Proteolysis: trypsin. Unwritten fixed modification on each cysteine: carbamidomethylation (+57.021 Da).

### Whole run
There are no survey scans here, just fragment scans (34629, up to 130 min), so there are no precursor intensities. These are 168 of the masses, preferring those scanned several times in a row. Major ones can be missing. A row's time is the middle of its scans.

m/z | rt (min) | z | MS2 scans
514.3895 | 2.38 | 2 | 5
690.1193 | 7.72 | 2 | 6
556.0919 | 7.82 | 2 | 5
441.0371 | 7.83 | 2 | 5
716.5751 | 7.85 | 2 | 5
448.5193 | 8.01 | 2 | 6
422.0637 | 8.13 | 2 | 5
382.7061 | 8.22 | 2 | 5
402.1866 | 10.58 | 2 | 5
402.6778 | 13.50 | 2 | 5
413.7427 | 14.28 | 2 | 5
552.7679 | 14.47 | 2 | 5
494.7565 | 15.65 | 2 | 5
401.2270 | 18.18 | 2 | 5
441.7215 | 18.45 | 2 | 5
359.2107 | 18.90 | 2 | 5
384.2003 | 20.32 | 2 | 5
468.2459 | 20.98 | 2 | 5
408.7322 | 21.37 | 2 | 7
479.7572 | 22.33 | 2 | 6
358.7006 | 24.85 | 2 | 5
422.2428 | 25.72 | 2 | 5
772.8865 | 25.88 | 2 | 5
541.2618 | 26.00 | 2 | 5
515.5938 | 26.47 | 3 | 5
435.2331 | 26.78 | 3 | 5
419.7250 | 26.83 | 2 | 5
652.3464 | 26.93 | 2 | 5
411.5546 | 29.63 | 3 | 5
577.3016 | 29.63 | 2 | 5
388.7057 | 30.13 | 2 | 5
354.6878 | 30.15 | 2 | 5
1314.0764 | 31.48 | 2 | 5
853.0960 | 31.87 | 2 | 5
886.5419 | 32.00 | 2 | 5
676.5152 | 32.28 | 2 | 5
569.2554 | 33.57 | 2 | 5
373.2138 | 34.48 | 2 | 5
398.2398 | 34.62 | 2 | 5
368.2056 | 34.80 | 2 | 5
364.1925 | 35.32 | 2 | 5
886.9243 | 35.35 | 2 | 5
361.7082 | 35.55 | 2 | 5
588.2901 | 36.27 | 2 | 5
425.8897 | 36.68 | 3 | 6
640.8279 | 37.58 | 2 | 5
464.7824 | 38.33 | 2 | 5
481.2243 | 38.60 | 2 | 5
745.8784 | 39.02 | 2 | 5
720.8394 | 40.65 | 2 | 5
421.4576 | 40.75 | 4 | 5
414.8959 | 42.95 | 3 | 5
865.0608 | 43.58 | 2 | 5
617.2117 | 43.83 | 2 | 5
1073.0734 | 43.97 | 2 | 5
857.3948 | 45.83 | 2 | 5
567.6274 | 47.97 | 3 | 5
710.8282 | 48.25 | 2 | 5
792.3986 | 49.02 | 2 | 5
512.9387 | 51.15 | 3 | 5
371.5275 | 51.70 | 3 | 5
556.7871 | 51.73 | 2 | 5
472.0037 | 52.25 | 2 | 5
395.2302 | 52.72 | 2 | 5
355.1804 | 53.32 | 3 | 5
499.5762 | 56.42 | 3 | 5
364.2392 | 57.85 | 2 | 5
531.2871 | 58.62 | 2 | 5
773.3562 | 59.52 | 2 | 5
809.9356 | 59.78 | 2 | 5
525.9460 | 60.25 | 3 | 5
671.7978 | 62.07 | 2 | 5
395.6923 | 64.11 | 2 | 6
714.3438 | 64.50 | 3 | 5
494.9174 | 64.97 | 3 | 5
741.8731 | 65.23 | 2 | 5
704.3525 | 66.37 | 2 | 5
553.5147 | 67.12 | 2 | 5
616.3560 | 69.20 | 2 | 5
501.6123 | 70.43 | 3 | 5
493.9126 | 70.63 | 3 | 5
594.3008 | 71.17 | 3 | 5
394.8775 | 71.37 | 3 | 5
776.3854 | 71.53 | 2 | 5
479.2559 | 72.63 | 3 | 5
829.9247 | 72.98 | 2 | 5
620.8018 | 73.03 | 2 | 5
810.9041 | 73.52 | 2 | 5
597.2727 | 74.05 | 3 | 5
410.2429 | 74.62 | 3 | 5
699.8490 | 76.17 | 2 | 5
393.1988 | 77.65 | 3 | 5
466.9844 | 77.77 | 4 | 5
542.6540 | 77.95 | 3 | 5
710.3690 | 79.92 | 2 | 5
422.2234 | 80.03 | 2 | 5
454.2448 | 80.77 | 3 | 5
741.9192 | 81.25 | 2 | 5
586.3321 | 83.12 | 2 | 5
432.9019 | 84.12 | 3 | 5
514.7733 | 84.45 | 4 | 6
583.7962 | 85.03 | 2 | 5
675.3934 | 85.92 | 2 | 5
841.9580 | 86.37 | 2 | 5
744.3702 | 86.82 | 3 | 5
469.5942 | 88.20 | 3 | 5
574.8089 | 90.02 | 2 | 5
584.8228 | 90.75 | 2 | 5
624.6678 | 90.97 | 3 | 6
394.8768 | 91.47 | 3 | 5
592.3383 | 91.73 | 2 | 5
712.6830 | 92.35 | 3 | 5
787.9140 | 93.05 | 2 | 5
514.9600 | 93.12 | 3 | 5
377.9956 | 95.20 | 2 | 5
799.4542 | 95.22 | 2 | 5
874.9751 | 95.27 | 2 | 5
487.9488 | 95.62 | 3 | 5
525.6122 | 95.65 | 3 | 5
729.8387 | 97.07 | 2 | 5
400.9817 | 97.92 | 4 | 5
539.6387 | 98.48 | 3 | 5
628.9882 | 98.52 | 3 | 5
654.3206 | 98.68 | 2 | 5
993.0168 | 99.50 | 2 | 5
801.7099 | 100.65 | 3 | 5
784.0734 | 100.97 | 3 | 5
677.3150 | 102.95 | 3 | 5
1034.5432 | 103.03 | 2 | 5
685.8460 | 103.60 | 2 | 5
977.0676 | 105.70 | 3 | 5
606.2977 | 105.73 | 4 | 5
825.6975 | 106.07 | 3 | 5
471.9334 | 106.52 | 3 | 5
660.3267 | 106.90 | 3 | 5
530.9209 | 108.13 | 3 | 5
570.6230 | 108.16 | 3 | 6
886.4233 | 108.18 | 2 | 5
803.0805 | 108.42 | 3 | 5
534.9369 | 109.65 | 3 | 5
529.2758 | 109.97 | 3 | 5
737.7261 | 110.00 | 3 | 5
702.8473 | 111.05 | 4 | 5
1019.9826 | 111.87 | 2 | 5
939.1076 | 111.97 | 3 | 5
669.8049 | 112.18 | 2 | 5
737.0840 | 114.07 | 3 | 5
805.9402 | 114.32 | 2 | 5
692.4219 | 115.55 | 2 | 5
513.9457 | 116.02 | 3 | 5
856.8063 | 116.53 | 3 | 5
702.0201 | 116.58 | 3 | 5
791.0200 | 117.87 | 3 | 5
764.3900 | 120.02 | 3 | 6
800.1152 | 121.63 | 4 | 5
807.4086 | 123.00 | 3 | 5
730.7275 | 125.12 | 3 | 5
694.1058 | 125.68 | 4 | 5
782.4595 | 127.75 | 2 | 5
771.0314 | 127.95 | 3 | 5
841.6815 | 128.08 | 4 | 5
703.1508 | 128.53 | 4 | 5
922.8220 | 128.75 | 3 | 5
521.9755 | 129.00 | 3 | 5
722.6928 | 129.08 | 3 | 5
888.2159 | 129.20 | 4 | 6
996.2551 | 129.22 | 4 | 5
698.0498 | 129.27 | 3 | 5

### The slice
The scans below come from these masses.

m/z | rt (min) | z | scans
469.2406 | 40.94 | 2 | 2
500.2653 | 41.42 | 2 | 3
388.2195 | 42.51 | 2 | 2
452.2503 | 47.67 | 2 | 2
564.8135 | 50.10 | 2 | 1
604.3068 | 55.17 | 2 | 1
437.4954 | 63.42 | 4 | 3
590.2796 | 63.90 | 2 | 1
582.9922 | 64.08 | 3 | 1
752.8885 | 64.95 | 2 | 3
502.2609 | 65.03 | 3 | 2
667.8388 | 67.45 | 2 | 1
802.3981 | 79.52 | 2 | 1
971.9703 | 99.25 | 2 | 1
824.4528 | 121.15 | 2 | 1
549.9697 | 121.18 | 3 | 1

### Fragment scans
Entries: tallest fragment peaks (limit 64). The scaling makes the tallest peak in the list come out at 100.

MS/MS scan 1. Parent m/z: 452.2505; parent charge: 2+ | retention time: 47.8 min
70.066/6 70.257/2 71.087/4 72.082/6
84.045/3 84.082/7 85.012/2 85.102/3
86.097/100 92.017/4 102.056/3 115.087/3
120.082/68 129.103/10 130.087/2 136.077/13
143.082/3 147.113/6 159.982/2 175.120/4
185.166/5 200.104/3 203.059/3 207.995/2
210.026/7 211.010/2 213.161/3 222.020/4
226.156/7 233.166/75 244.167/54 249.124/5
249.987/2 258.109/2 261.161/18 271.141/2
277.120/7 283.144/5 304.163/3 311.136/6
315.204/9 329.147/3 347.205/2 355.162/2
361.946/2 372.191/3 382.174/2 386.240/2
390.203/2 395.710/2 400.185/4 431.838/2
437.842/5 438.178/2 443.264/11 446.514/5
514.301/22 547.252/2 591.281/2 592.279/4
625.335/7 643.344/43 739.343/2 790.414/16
What each peak is:
imm(P) 70.066
imm(E-H2O) 84.045
imm(K-NH3) 84.082
imm(L/I) 86.097
imm(E) 102.056
int AA-CO 115.087
imm(F) 120.082
y1-H2O 129.103
y1-NH3 130.087
int AA 143.082
y1 147.113
int AGA 200.104
y2-H2O 226.156
a2 233.166
y2 244.167
int FE-CO 249.124
int EAG 258.109
b2 261.161
int AGAA 271.141
int FE 277.120
y3 315.204
int EAGA 329.147
b3-H2O 372.191
y4 386.240
b3 390.203
y8²⁺ 395.710
y5 443.264
y6 514.301
y7-H2O 625.335
y7 643.344
y8 790.414
Proposed sequence: LFEAGAAPK
Match confidence: firm

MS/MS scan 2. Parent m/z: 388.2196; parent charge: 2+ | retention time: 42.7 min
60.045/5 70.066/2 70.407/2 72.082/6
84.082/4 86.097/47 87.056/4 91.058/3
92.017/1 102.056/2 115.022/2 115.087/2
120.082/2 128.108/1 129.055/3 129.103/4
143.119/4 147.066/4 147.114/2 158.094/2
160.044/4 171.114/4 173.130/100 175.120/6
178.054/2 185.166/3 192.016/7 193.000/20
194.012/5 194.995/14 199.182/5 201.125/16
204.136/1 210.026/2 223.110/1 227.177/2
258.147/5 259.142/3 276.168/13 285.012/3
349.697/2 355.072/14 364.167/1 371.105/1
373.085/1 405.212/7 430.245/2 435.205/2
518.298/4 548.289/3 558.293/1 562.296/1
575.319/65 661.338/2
What each peak is:
a1 60.045
imm(L/I) 86.097
imm(E) 102.056
int LG-CO 143.119
y1-NH3 158.094
int LG 171.114
a2 173.130
y1 175.120
b2 201.125
b3 258.147
y2-NH3 259.142
y2 276.168
y3 405.212
y4 518.298
y5-NH3 558.293
y5 575.319
Proposed sequence: SLGLETR
Match confidence: firm

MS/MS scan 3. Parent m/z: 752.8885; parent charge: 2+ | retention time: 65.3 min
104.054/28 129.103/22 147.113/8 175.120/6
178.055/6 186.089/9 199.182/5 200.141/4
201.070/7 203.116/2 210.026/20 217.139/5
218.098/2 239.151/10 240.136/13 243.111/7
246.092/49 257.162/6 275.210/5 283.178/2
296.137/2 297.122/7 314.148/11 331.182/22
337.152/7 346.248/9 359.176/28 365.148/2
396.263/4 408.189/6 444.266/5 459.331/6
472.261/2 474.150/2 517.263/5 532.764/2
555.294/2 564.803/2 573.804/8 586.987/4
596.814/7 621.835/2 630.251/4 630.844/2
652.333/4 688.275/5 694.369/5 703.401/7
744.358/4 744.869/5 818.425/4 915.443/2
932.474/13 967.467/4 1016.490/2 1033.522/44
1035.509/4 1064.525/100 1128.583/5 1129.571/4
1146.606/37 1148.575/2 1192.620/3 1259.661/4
What each peak is:
imm(M) 104.054
y1-H2O 129.103
y1 147.113
int AK 200.141
a3 218.098
b3 246.092
y2 275.210
a4 331.182
y3 346.248
b4 359.176
a5 444.266
y4 459.331
b5 472.261
int NDED 474.150
y9²⁺ 517.263
b6-H2O 555.294
y10-H2O²⁺ 564.803
y10²⁺ 573.804
y11-NH3²⁺ 621.835
y6 703.401
y7 818.425
y8-NH3 915.443
y8 932.474
y9-NH3 1016.490
y9 1033.522
y10-NH3 1129.571
y10 1146.606
Proposed sequence: GGMILTNDEDLAKK
Match confidence: tentative
Lower-ranked matches: GGMILTNDEDIAKK, tentative
Leucine and isoleucine cannot be told apart here.
Another precursor seems to contribute: ANQKPGTDFVCIR (2+), giving y1 175.120, b2 186.089, b3 314.148, y5 694.369, y8 967.467, y9 1064.525, y10 1192.620

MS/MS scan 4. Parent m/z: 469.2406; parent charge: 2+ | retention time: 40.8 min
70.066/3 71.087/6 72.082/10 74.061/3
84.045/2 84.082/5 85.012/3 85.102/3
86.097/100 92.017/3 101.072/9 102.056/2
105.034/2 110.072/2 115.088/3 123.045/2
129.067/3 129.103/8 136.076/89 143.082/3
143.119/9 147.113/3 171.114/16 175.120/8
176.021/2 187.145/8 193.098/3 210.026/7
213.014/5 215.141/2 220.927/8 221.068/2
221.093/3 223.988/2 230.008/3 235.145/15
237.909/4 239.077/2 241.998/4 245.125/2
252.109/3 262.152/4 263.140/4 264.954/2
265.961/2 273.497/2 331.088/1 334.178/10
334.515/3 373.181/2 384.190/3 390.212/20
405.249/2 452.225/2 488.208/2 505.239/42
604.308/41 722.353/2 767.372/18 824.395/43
What each peak is:
imm(V) 72.082
imm(Q-NH3) 84.045
imm(L/I) 86.097
imm(Q) 101.072
imm(Y) 136.076
a2 143.119
b2 171.114
y1 175.120
int GY-CO 193.098
int GY 221.093
int YV-CO 235.145
y2-NH3 245.125
y2 262.152
int YV 263.140
b3 334.178
y3-NH3 373.181
y6²⁺ 384.190
y3 390.212
y4-NH3 488.208
y4 505.239
y5 604.308
y6 767.372
y7 824.395
Proposed sequence: LGYVDQSR
Match confidence: firm

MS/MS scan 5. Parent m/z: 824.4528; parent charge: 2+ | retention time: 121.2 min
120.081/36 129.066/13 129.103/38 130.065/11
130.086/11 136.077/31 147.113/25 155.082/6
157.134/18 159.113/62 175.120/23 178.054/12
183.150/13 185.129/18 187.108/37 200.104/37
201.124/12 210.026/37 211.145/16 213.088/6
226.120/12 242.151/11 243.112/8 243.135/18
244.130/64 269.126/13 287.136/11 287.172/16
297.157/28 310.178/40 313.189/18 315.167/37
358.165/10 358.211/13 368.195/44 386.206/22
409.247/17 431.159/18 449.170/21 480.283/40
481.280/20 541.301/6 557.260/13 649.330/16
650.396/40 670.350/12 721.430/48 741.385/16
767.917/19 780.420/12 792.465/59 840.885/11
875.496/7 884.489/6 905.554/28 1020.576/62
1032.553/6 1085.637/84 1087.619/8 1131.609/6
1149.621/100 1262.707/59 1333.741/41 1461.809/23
What each peak is:
int GA 129.066
y1-H2O 129.103
y1-NH3 130.086
imm(Y) 136.077
y1 147.113
int AL-CO 157.134
a2 159.113
int AL 185.129
b2 187.108
int GAA 200.104
b3-H2O 226.120
int AGI 242.151
int LE 243.135
b3 244.130
a4 287.172
b4-H2O 297.157
y2 310.178
int GAAL 313.189
b4 315.167
int LED 358.165
a5 358.211
b5-H2O 368.195
b5 386.206
y3 409.247
y4 480.283
b6-H2O 481.280
y6 650.396
y7 721.430
y8 792.465
y9 905.554
y10 1020.576
y11-H2O 1131.609
y11 1149.621
y12 1262.707
y13 1333.741
y15 1461.809
Proposed sequence: SVGAALEDLAAGIAVYK
Match confidence: firm

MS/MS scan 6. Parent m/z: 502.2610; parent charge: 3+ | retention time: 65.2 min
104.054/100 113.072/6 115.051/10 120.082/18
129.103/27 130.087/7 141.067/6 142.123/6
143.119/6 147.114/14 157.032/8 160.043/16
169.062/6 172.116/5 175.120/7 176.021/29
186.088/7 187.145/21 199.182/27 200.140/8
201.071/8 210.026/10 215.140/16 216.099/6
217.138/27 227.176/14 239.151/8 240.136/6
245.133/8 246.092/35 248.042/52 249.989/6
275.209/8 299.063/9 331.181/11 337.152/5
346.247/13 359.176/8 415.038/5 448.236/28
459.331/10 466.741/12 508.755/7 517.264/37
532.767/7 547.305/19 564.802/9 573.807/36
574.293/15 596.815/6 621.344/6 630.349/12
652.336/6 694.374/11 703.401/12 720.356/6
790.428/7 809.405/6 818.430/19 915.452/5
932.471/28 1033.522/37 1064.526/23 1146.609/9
What each peak is:
imm(M) 104.054
b2 115.051
y1-H2O 129.103
y1-NH3 130.087
y1 147.114
int LT-CO 187.145
int IL-CO 199.182
int AK 200.140
int LT 215.140
int TN 216.099
int MI-CO 217.138
int IL 227.176
int MI 245.133
b3 246.092
y2 275.209
a4 331.181
y3 346.247
b4 359.176
y4 459.331
y8²⁺ 466.741
y9-NH3²⁺ 508.755
y9²⁺ 517.264
y10-H2O²⁺ 564.802
y10²⁺ 573.807
y11-H2O²⁺ 621.344
y11²⁺ 630.349
y6 703.401
y7 818.430
y8-NH3 915.452
y8 932.471
y9 1033.522
y10 1146.609
Proposed sequence: GGMILTNDEDLAKK
Match confidence: tentative
Lower-ranked matches: GGMILTNDEDIAKK, tentative
Leucine and isoleucine cannot be told apart here.
Another precursor seems to contribute: ANQKPGTDFVCIR (3+), giving y1 175.120, b2 186.088, y3 448.236, y4 547.305, y5 694.374, y6 809.405, y9 1064.526

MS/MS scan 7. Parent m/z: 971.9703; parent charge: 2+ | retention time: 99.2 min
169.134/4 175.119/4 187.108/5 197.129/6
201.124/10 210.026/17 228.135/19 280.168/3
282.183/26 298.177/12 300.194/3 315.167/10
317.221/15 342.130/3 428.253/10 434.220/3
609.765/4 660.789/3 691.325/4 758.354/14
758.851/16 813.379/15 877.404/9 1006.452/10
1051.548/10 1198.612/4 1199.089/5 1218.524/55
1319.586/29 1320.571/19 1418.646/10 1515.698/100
What each peak is:
int PV-CO 169.134
y1 175.119
int SV 187.108
int PV 197.129
b2 201.124
int VQ 228.135
int PVT-H2O 280.168
b3-H2O 282.183
int PVT 298.177
b3 300.194
int SVQ 315.167
int PDE 342.130
b4 428.253
y3 434.220
y9²⁺ 609.765
y5 691.325
y12²⁺ 758.354
y12²⁺ 13C 758.851
y13-H2O²⁺ 813.379
y6 877.404
y7 1006.452
y9 1218.524
y10 1319.586
y11 1418.646
y12 1515.698
Proposed sequence: LSVQPVTPDEWQEVCR
Match confidence: firm

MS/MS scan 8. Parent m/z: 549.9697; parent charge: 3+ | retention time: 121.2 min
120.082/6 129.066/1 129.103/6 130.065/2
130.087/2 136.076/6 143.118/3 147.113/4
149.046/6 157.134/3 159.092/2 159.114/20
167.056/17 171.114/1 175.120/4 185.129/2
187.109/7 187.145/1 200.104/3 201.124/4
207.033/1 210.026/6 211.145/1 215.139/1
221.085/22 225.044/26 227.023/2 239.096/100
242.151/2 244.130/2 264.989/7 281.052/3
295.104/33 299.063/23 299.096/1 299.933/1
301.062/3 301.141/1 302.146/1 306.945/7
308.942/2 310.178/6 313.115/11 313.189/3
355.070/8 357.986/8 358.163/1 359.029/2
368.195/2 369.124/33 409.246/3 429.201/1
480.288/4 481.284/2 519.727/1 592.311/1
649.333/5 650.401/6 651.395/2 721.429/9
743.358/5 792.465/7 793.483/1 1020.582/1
The same neutral mass as scan 5, at another charge and at about the same time. Recurring here: that scan's b3, y1, y2, y3, y4, y7, y8 and y10.
What each peak is:
y1-H2O 129.103
y1-NH3 130.087
imm(Y) 136.076
y1 147.113
a2 159.114
b2 187.109
b3 244.130
y2 310.178
b5-H2O 368.195
y3 409.246
y4 480.288
b6-H2O 481.284
y7 721.429
b8 743.358
y8 792.465
y10 1020.582
Proposed sequence: SVGAALEDLAAGIAVYK
Match confidence: firm

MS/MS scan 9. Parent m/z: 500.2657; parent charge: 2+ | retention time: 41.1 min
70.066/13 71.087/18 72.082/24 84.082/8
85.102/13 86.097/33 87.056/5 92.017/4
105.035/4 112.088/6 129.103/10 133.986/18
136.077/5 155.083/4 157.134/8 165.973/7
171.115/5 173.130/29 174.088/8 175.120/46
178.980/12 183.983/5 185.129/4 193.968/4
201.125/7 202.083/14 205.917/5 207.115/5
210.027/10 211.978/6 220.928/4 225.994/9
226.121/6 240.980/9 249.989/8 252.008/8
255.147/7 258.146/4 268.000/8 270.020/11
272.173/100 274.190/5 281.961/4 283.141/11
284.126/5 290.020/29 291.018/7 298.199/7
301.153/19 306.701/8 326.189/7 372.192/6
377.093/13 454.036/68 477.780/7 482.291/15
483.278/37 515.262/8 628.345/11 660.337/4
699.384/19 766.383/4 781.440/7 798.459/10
What each peak is:
imm(P) 70.066
imm(V) 72.082
imm(L/I) 86.097
a1 87.056
imm(R-NH3) 112.088
int AL-CO 157.134
int VA 171.115
a2 174.088
y1 175.120
int AL 185.129
b2 202.083
y2-NH3 255.147
int SVA 258.146
y2 272.173
b3-H2O 283.141
b3-NH3 284.126
b3 301.153
b4 372.192
y5 515.262
y6 628.345
y7 699.384
y8 798.459
Proposed sequence: NSVALAGDPR
Match confidence: firm

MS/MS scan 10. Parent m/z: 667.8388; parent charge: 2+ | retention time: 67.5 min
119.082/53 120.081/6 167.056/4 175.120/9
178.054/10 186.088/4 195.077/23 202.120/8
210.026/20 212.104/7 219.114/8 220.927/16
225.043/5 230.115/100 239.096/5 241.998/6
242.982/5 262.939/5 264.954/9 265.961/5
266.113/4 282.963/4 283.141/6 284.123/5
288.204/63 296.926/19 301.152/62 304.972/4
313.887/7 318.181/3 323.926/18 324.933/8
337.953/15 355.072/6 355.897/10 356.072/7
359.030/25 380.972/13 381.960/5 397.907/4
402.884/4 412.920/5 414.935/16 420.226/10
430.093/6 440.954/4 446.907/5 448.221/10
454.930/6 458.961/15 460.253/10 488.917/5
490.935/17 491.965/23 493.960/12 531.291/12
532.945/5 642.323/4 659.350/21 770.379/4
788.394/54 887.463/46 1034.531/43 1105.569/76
What each peak is:
imm(F) 120.081
y1 175.120
a2 202.120
b2-H2O 212.104
int AF 219.114
b2 230.115
b3-H2O 283.141
b3-NH3 284.123
y2 288.204
b3 301.152
int AFV 318.181
a4 420.226
b4 448.221
y4 460.253
y5 531.291
y6-NH3 642.323
y6 659.350
y7-H2O 770.379
y7 788.394
y8 887.463
y9 1034.531
y10 1105.569
Proposed sequence: TQAFVEQAGDLR
Match confidence: firm

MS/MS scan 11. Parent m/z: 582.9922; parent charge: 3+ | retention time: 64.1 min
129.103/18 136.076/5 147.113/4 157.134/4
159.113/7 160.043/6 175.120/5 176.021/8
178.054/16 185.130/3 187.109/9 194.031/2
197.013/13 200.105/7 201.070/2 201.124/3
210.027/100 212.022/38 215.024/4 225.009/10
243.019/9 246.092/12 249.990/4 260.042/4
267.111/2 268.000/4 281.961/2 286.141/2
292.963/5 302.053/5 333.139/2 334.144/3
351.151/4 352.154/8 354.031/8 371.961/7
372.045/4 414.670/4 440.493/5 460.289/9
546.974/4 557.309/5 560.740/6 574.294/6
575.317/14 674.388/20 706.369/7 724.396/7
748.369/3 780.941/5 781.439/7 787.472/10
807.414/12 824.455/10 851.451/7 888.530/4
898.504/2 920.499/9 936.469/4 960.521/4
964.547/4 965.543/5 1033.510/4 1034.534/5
What each peak is:
y1-H2O 129.103
y1 147.113
a2 159.113
b2 187.109
y5 460.289
y6-H2O 557.309
y6 575.317
y7 674.388
y14²⁺ 724.396
y15²⁺ 780.941
y15²⁺ 13C 781.439
y8 787.472
y16²⁺ 824.455
y9 888.530
Proposed sequence: VSISKENTTIVDGAGKK
Match confidence: firm

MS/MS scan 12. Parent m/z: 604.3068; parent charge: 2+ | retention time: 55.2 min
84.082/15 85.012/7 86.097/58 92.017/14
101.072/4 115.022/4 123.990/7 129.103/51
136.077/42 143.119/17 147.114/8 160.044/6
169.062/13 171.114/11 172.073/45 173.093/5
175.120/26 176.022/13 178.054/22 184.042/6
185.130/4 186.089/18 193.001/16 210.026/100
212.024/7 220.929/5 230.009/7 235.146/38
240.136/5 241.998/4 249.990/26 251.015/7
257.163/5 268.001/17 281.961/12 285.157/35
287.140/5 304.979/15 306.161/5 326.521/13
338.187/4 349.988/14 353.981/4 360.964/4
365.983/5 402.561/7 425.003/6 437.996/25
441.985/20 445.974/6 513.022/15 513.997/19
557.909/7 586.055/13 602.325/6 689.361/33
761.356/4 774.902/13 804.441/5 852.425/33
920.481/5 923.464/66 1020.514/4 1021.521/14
What each peak is:
imm(L/I) 86.097
imm(Q) 101.072
imm(Y) 136.077
b2 172.073
y1 175.120
a3 257.163
b3 285.157
b4-H2O 338.187
y5 602.325
y6 689.361
y7 852.425
y8 923.464
Proposed sequence: NGIAYSVEQAR
Match confidence: firm

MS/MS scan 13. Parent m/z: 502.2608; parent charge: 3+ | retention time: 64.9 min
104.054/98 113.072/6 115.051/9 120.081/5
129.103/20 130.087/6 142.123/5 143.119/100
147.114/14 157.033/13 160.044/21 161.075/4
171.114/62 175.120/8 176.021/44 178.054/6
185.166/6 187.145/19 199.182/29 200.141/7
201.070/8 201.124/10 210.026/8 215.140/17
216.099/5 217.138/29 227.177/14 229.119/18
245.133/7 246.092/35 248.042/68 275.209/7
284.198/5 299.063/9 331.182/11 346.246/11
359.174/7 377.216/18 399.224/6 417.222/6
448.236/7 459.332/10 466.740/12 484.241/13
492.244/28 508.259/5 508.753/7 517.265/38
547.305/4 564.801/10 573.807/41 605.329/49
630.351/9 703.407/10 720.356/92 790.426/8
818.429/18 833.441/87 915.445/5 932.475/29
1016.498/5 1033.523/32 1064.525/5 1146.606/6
What each peak is:
imm(M) 104.054
b2 115.051
y1-H2O 129.103
y1-NH3 130.087
y1 147.114
b3 246.092
y2 275.209
a4 331.182
y3 346.246
b4 359.174
y4 459.332
y8²⁺ 466.740
y9-H2O²⁺ 508.259
y9-NH3²⁺ 508.753
y9²⁺ 517.265
y10-H2O²⁺ 564.801
y10²⁺ 573.807
y11²⁺ 630.351
y6 703.407
y7 818.429
y8-NH3 915.445
y8 932.475
y9-NH3 1016.498
y9 1033.523
y10 1146.606
Proposed sequence: GGMILTNDEDLAKK
Match confidence: tentative
Lower-ranked matches: GGMILTNDEDIAKK, tentative
Leucine and isoleucine cannot be told apart here.
Another precursor seems to contribute: AVIDIDTTR (2+), giving b2 171.114, y1 175.120, b3 284.198, y3 377.216, b4 399.224, y4 492.244, y5 605.329, y6 720.356, y7 833.441

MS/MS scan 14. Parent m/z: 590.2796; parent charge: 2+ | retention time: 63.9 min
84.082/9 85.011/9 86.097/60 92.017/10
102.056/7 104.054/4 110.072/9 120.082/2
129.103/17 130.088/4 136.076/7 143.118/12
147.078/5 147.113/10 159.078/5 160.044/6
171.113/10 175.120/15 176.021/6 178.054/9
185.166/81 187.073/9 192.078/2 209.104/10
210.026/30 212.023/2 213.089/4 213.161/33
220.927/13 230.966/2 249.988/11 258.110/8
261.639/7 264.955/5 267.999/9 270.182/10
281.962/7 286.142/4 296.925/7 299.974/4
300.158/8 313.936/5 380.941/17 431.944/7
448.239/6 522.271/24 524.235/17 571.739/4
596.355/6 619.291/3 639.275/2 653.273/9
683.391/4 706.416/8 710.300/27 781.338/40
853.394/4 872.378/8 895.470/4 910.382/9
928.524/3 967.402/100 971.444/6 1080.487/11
What each peak is:
imm(L/I) 86.097
imm(E) 102.056
imm(M) 104.054
int LG-CO 143.118
int GE-CO 159.078
int LG 171.113
y1 175.120
a2 185.166
int GE 187.073
b2 213.161
int GEA 258.110
b3 270.182
int LGE 300.158
y4 524.235
y5 653.273
y6 710.300
y7 781.338
y8 910.382
y9 967.402
y10 1080.487
Proposed sequence: VLGEAGESMMR
Match confidence: firm

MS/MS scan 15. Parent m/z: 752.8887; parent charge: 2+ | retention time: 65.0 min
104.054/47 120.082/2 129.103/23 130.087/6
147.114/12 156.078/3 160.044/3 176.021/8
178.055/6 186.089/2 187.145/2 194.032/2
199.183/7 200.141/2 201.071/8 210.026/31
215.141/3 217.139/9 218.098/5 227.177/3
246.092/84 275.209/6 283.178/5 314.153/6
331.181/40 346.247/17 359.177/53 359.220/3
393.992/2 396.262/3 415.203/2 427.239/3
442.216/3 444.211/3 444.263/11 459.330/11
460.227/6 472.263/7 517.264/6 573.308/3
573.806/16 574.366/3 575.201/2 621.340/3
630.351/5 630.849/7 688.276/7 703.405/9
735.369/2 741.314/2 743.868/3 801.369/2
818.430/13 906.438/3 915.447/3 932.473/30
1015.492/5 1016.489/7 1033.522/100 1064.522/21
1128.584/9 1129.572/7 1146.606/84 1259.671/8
What each peak is:
imm(M) 104.054
y1-H2O 129.103
y1-NH3 130.087
y1 147.114
int LT-CO 187.145
int IL-CO 199.183
int AK 200.141
int LT 215.141
a3 218.098
int IL 227.177
b3 246.092
y2 275.209
a4 331.181
y3 346.247
b4 359.177
int LTND 444.211
a5 444.263
y4 459.330
b5 472.263
y9²⁺ 517.264
b6 573.308
y10²⁺ 573.806
y11-H2O²⁺ 621.340
y11²⁺ 630.351
y11²⁺ 13C 630.849
y6 703.405
y7 818.430
y8-NH3 915.447
y8 932.473
y9-NH3 1016.489
y9 1033.522
y10-NH3 1129.572
y10 1146.606
Proposed sequence: GGMILTNDEDLAKK
Match confidence: tentative
Lower-ranked matches: GGMILTNDEDIAKK, tentative
Leucine and isoleucine cannot be told apart here.

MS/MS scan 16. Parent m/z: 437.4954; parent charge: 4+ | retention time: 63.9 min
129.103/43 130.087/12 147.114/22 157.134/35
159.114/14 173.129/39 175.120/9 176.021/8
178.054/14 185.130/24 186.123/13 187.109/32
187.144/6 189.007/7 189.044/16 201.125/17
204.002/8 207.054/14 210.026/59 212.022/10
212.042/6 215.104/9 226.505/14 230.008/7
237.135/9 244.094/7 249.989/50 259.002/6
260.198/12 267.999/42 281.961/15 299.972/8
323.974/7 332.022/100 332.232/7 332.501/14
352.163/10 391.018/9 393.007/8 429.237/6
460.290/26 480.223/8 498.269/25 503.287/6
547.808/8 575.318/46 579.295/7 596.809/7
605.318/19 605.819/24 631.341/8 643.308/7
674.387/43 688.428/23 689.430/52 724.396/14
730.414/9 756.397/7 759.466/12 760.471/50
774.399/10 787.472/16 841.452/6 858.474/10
The same neutral mass as scan 11, at another charge and at about the same time. Shared peaks include scan 11's b2, y1, y5, y6, y7, y8 and y14²⁺.
What each peak is:
y1-H2O 129.103
y1-NH3 130.087
y1 147.114
a2 159.114
b2 187.109
y3 332.232
y5 460.290
y6 575.318
y7 674.387
y14²⁺ 724.396
y8 787.472
b8-H2O 841.452
Proposed sequence: VSISKENTTIVDGAGKK
Match confidence: firm
Another precursor seems to contribute: VDVHQVQDQLK (3+), giving b2 215.104, y2 260.198, y4 503.287, b5 579.295, y5 631.341, y6 730.414, y7 858.474

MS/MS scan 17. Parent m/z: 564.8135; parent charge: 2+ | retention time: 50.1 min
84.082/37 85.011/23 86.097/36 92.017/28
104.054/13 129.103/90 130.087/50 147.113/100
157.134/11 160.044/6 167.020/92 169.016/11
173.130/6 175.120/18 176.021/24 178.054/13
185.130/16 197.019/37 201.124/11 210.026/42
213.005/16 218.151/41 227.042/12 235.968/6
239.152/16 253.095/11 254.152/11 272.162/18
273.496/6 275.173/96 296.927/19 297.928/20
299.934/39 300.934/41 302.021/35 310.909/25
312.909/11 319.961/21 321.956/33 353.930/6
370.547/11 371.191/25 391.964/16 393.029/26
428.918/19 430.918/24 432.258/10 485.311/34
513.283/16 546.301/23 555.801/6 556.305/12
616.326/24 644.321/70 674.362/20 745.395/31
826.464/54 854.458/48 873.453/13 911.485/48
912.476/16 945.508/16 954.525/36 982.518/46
What each peak is:
imm(K-NH3) 84.082
imm(L/I) 86.097
imm(M) 104.054
y1-H2O 129.103
y1-NH3 130.087
y1 147.113
y2-NH3 201.124
y2 218.151
b2-NH3 239.152
y3 275.173
b6²⁺ 371.191
y5 485.311
b4 513.283
precursor-NH3²⁺ 556.305
a5 616.326
b5 644.321
a7 826.464
b7 854.458
y8 873.453
b8 911.485
a9 954.525
b9 982.518
Proposed sequence: VREQMPIGAK
Match confidence: firm

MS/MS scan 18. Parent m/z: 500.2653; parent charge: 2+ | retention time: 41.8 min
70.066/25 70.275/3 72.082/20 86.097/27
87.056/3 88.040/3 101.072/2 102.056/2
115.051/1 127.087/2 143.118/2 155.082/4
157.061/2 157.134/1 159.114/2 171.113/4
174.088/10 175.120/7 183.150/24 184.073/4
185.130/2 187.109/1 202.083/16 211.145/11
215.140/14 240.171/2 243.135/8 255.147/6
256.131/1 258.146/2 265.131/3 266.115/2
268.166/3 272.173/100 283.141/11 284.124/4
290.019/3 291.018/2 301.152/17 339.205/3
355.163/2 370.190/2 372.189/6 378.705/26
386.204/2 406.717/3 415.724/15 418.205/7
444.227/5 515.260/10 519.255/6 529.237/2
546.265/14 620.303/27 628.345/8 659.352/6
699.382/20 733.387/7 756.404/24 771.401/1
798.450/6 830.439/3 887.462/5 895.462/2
The same precursor as scan 9. Shared peaks include scan 9's b3, b4, y1, y2, y5, y6, y7 and y8.
What each peak is:
imm(P) 70.066
imm(V) 72.082
imm(L/I) 86.097
a1 87.056
imm(D) 88.040
int VA-CO 143.118
int AL-CO 157.134
int SV-CO 159.114
int VA 171.113
a2 174.088
y1 175.120
b2-H2O 184.073
int AL 185.130
int SV 187.109
b2 202.083
y2-NH3 255.147
int SVA 258.146
y2 272.173
b3-H2O 283.141
b3-NH3 284.124
b3 301.152
b4-NH3 355.163
b4 372.189
y4 444.227
y5 515.260
y6 628.345
y7 699.382
y8 798.450
Proposed sequence: NSVALAGDPR
Match confidence: firm

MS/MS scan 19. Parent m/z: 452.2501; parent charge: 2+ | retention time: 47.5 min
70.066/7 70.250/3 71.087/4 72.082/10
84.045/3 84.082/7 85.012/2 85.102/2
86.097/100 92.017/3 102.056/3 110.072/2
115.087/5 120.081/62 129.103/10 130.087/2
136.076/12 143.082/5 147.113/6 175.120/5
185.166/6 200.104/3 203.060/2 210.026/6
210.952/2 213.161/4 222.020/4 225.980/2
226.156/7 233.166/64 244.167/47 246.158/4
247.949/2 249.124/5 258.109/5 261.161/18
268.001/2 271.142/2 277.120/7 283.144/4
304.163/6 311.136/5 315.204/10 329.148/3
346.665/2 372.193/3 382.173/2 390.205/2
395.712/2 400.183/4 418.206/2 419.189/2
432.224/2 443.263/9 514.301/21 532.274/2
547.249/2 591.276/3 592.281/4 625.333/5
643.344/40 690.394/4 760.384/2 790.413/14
Same precursor as scan 1 and at about the same time. The peaks in common include that scan's y1, y2, y3, y5, y6, y7, y8 and y8²⁺.
What each peak is:
imm(P) 70.066
imm(E-H2O) 84.045
imm(K-NH3) 84.082
imm(L/I) 86.097
imm(E) 102.056
int AA-CO 115.087
imm(F) 120.081
y1-H2O 129.103
y1-NH3 130.087
int AA 143.082
y1 147.113
int AGA 200.104
y2-H2O 226.156
a2 233.166
y2 244.167
int FE-CO 249.124
int EAG 258.109
b2 261.161
int AGAA 271.142
int FE 277.120
y3 315.204
int EAGA 329.148
b3-H2O 372.193
b3 390.205
y8²⁺ 395.712
y5 443.263
y6 514.301
y7-H2O 625.333
y7 643.344
y8 790.413
Proposed sequence: LFEAGAAPK
Match confidence: firm

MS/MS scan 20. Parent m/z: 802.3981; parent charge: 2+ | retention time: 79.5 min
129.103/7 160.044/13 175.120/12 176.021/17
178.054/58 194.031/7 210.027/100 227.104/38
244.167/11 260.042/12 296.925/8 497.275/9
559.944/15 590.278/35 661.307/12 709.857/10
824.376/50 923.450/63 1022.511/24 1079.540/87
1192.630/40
What each peak is:
y1 175.120
int PE 227.104
y5 590.278
y6 661.307
y13²⁺ 709.857
y7 824.376
y8 923.450
y9 1022.511
y10 1079.540
y11 1192.630
Proposed sequence: GGAPEIGVVYAPCTGR
Match confidence: firm

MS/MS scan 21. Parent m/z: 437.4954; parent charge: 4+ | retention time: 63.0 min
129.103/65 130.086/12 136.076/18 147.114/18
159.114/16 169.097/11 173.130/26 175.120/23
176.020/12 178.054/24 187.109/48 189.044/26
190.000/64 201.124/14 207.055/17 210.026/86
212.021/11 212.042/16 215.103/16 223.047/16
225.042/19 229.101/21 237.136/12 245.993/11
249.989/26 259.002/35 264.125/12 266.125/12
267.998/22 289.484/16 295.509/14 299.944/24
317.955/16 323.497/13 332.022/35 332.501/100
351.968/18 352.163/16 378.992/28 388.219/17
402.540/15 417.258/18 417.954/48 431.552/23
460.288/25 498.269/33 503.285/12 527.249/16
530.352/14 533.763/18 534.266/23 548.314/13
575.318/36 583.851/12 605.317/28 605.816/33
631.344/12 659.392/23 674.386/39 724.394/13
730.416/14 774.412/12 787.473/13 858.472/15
Same precursor as scan 16. Recurring here: scan 16's b2, y1, y5, y6, y7, y8 and y14²⁺.
What each peak is:
y1-H2O 129.103
y1-NH3 130.086
y1 147.114
a2 159.114
b2-H2O 169.097
b2 187.109
y5 460.288
y6 575.318
y7 674.386
y14²⁺ 724.394
y8 787.473
Proposed sequence: VSISKENTTIVDGAGKK
Match confidence: good
Another precursor seems to contribute: VDVHQVQDQLK (3+), giving b2 215.103, y4 503.285, y5 631.344, y6 730.416, y7 858.472

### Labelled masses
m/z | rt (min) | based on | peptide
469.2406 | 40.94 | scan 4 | LGYVDQSR
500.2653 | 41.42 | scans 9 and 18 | NSVALAGDPR
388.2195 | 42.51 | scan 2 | SLGLETR
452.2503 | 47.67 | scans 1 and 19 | LFEAGAAPK
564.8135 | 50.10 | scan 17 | VREQMPIGAK
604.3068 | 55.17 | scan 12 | NGIAYSVEQAR
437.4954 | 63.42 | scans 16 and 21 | VSISKENTTIVDGAGKK
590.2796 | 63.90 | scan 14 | VLGEAGESMMR
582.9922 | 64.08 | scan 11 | VSISKENTTIVDGAGKK
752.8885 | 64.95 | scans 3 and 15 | GGMILTNDEDLAKK (I or L uncertain)
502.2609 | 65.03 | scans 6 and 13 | GGMILTNDEDLAKK (I or L uncertain)
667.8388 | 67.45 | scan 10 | TQAFVEQAGDLR
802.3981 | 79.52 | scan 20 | GGAPEIGVVYAPCTGR
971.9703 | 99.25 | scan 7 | LSVQPVTPDEWQEVCR
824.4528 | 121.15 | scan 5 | SVGAALEDLAAGIAVYK
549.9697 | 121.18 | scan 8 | SVGAALEDLAAGIAVYK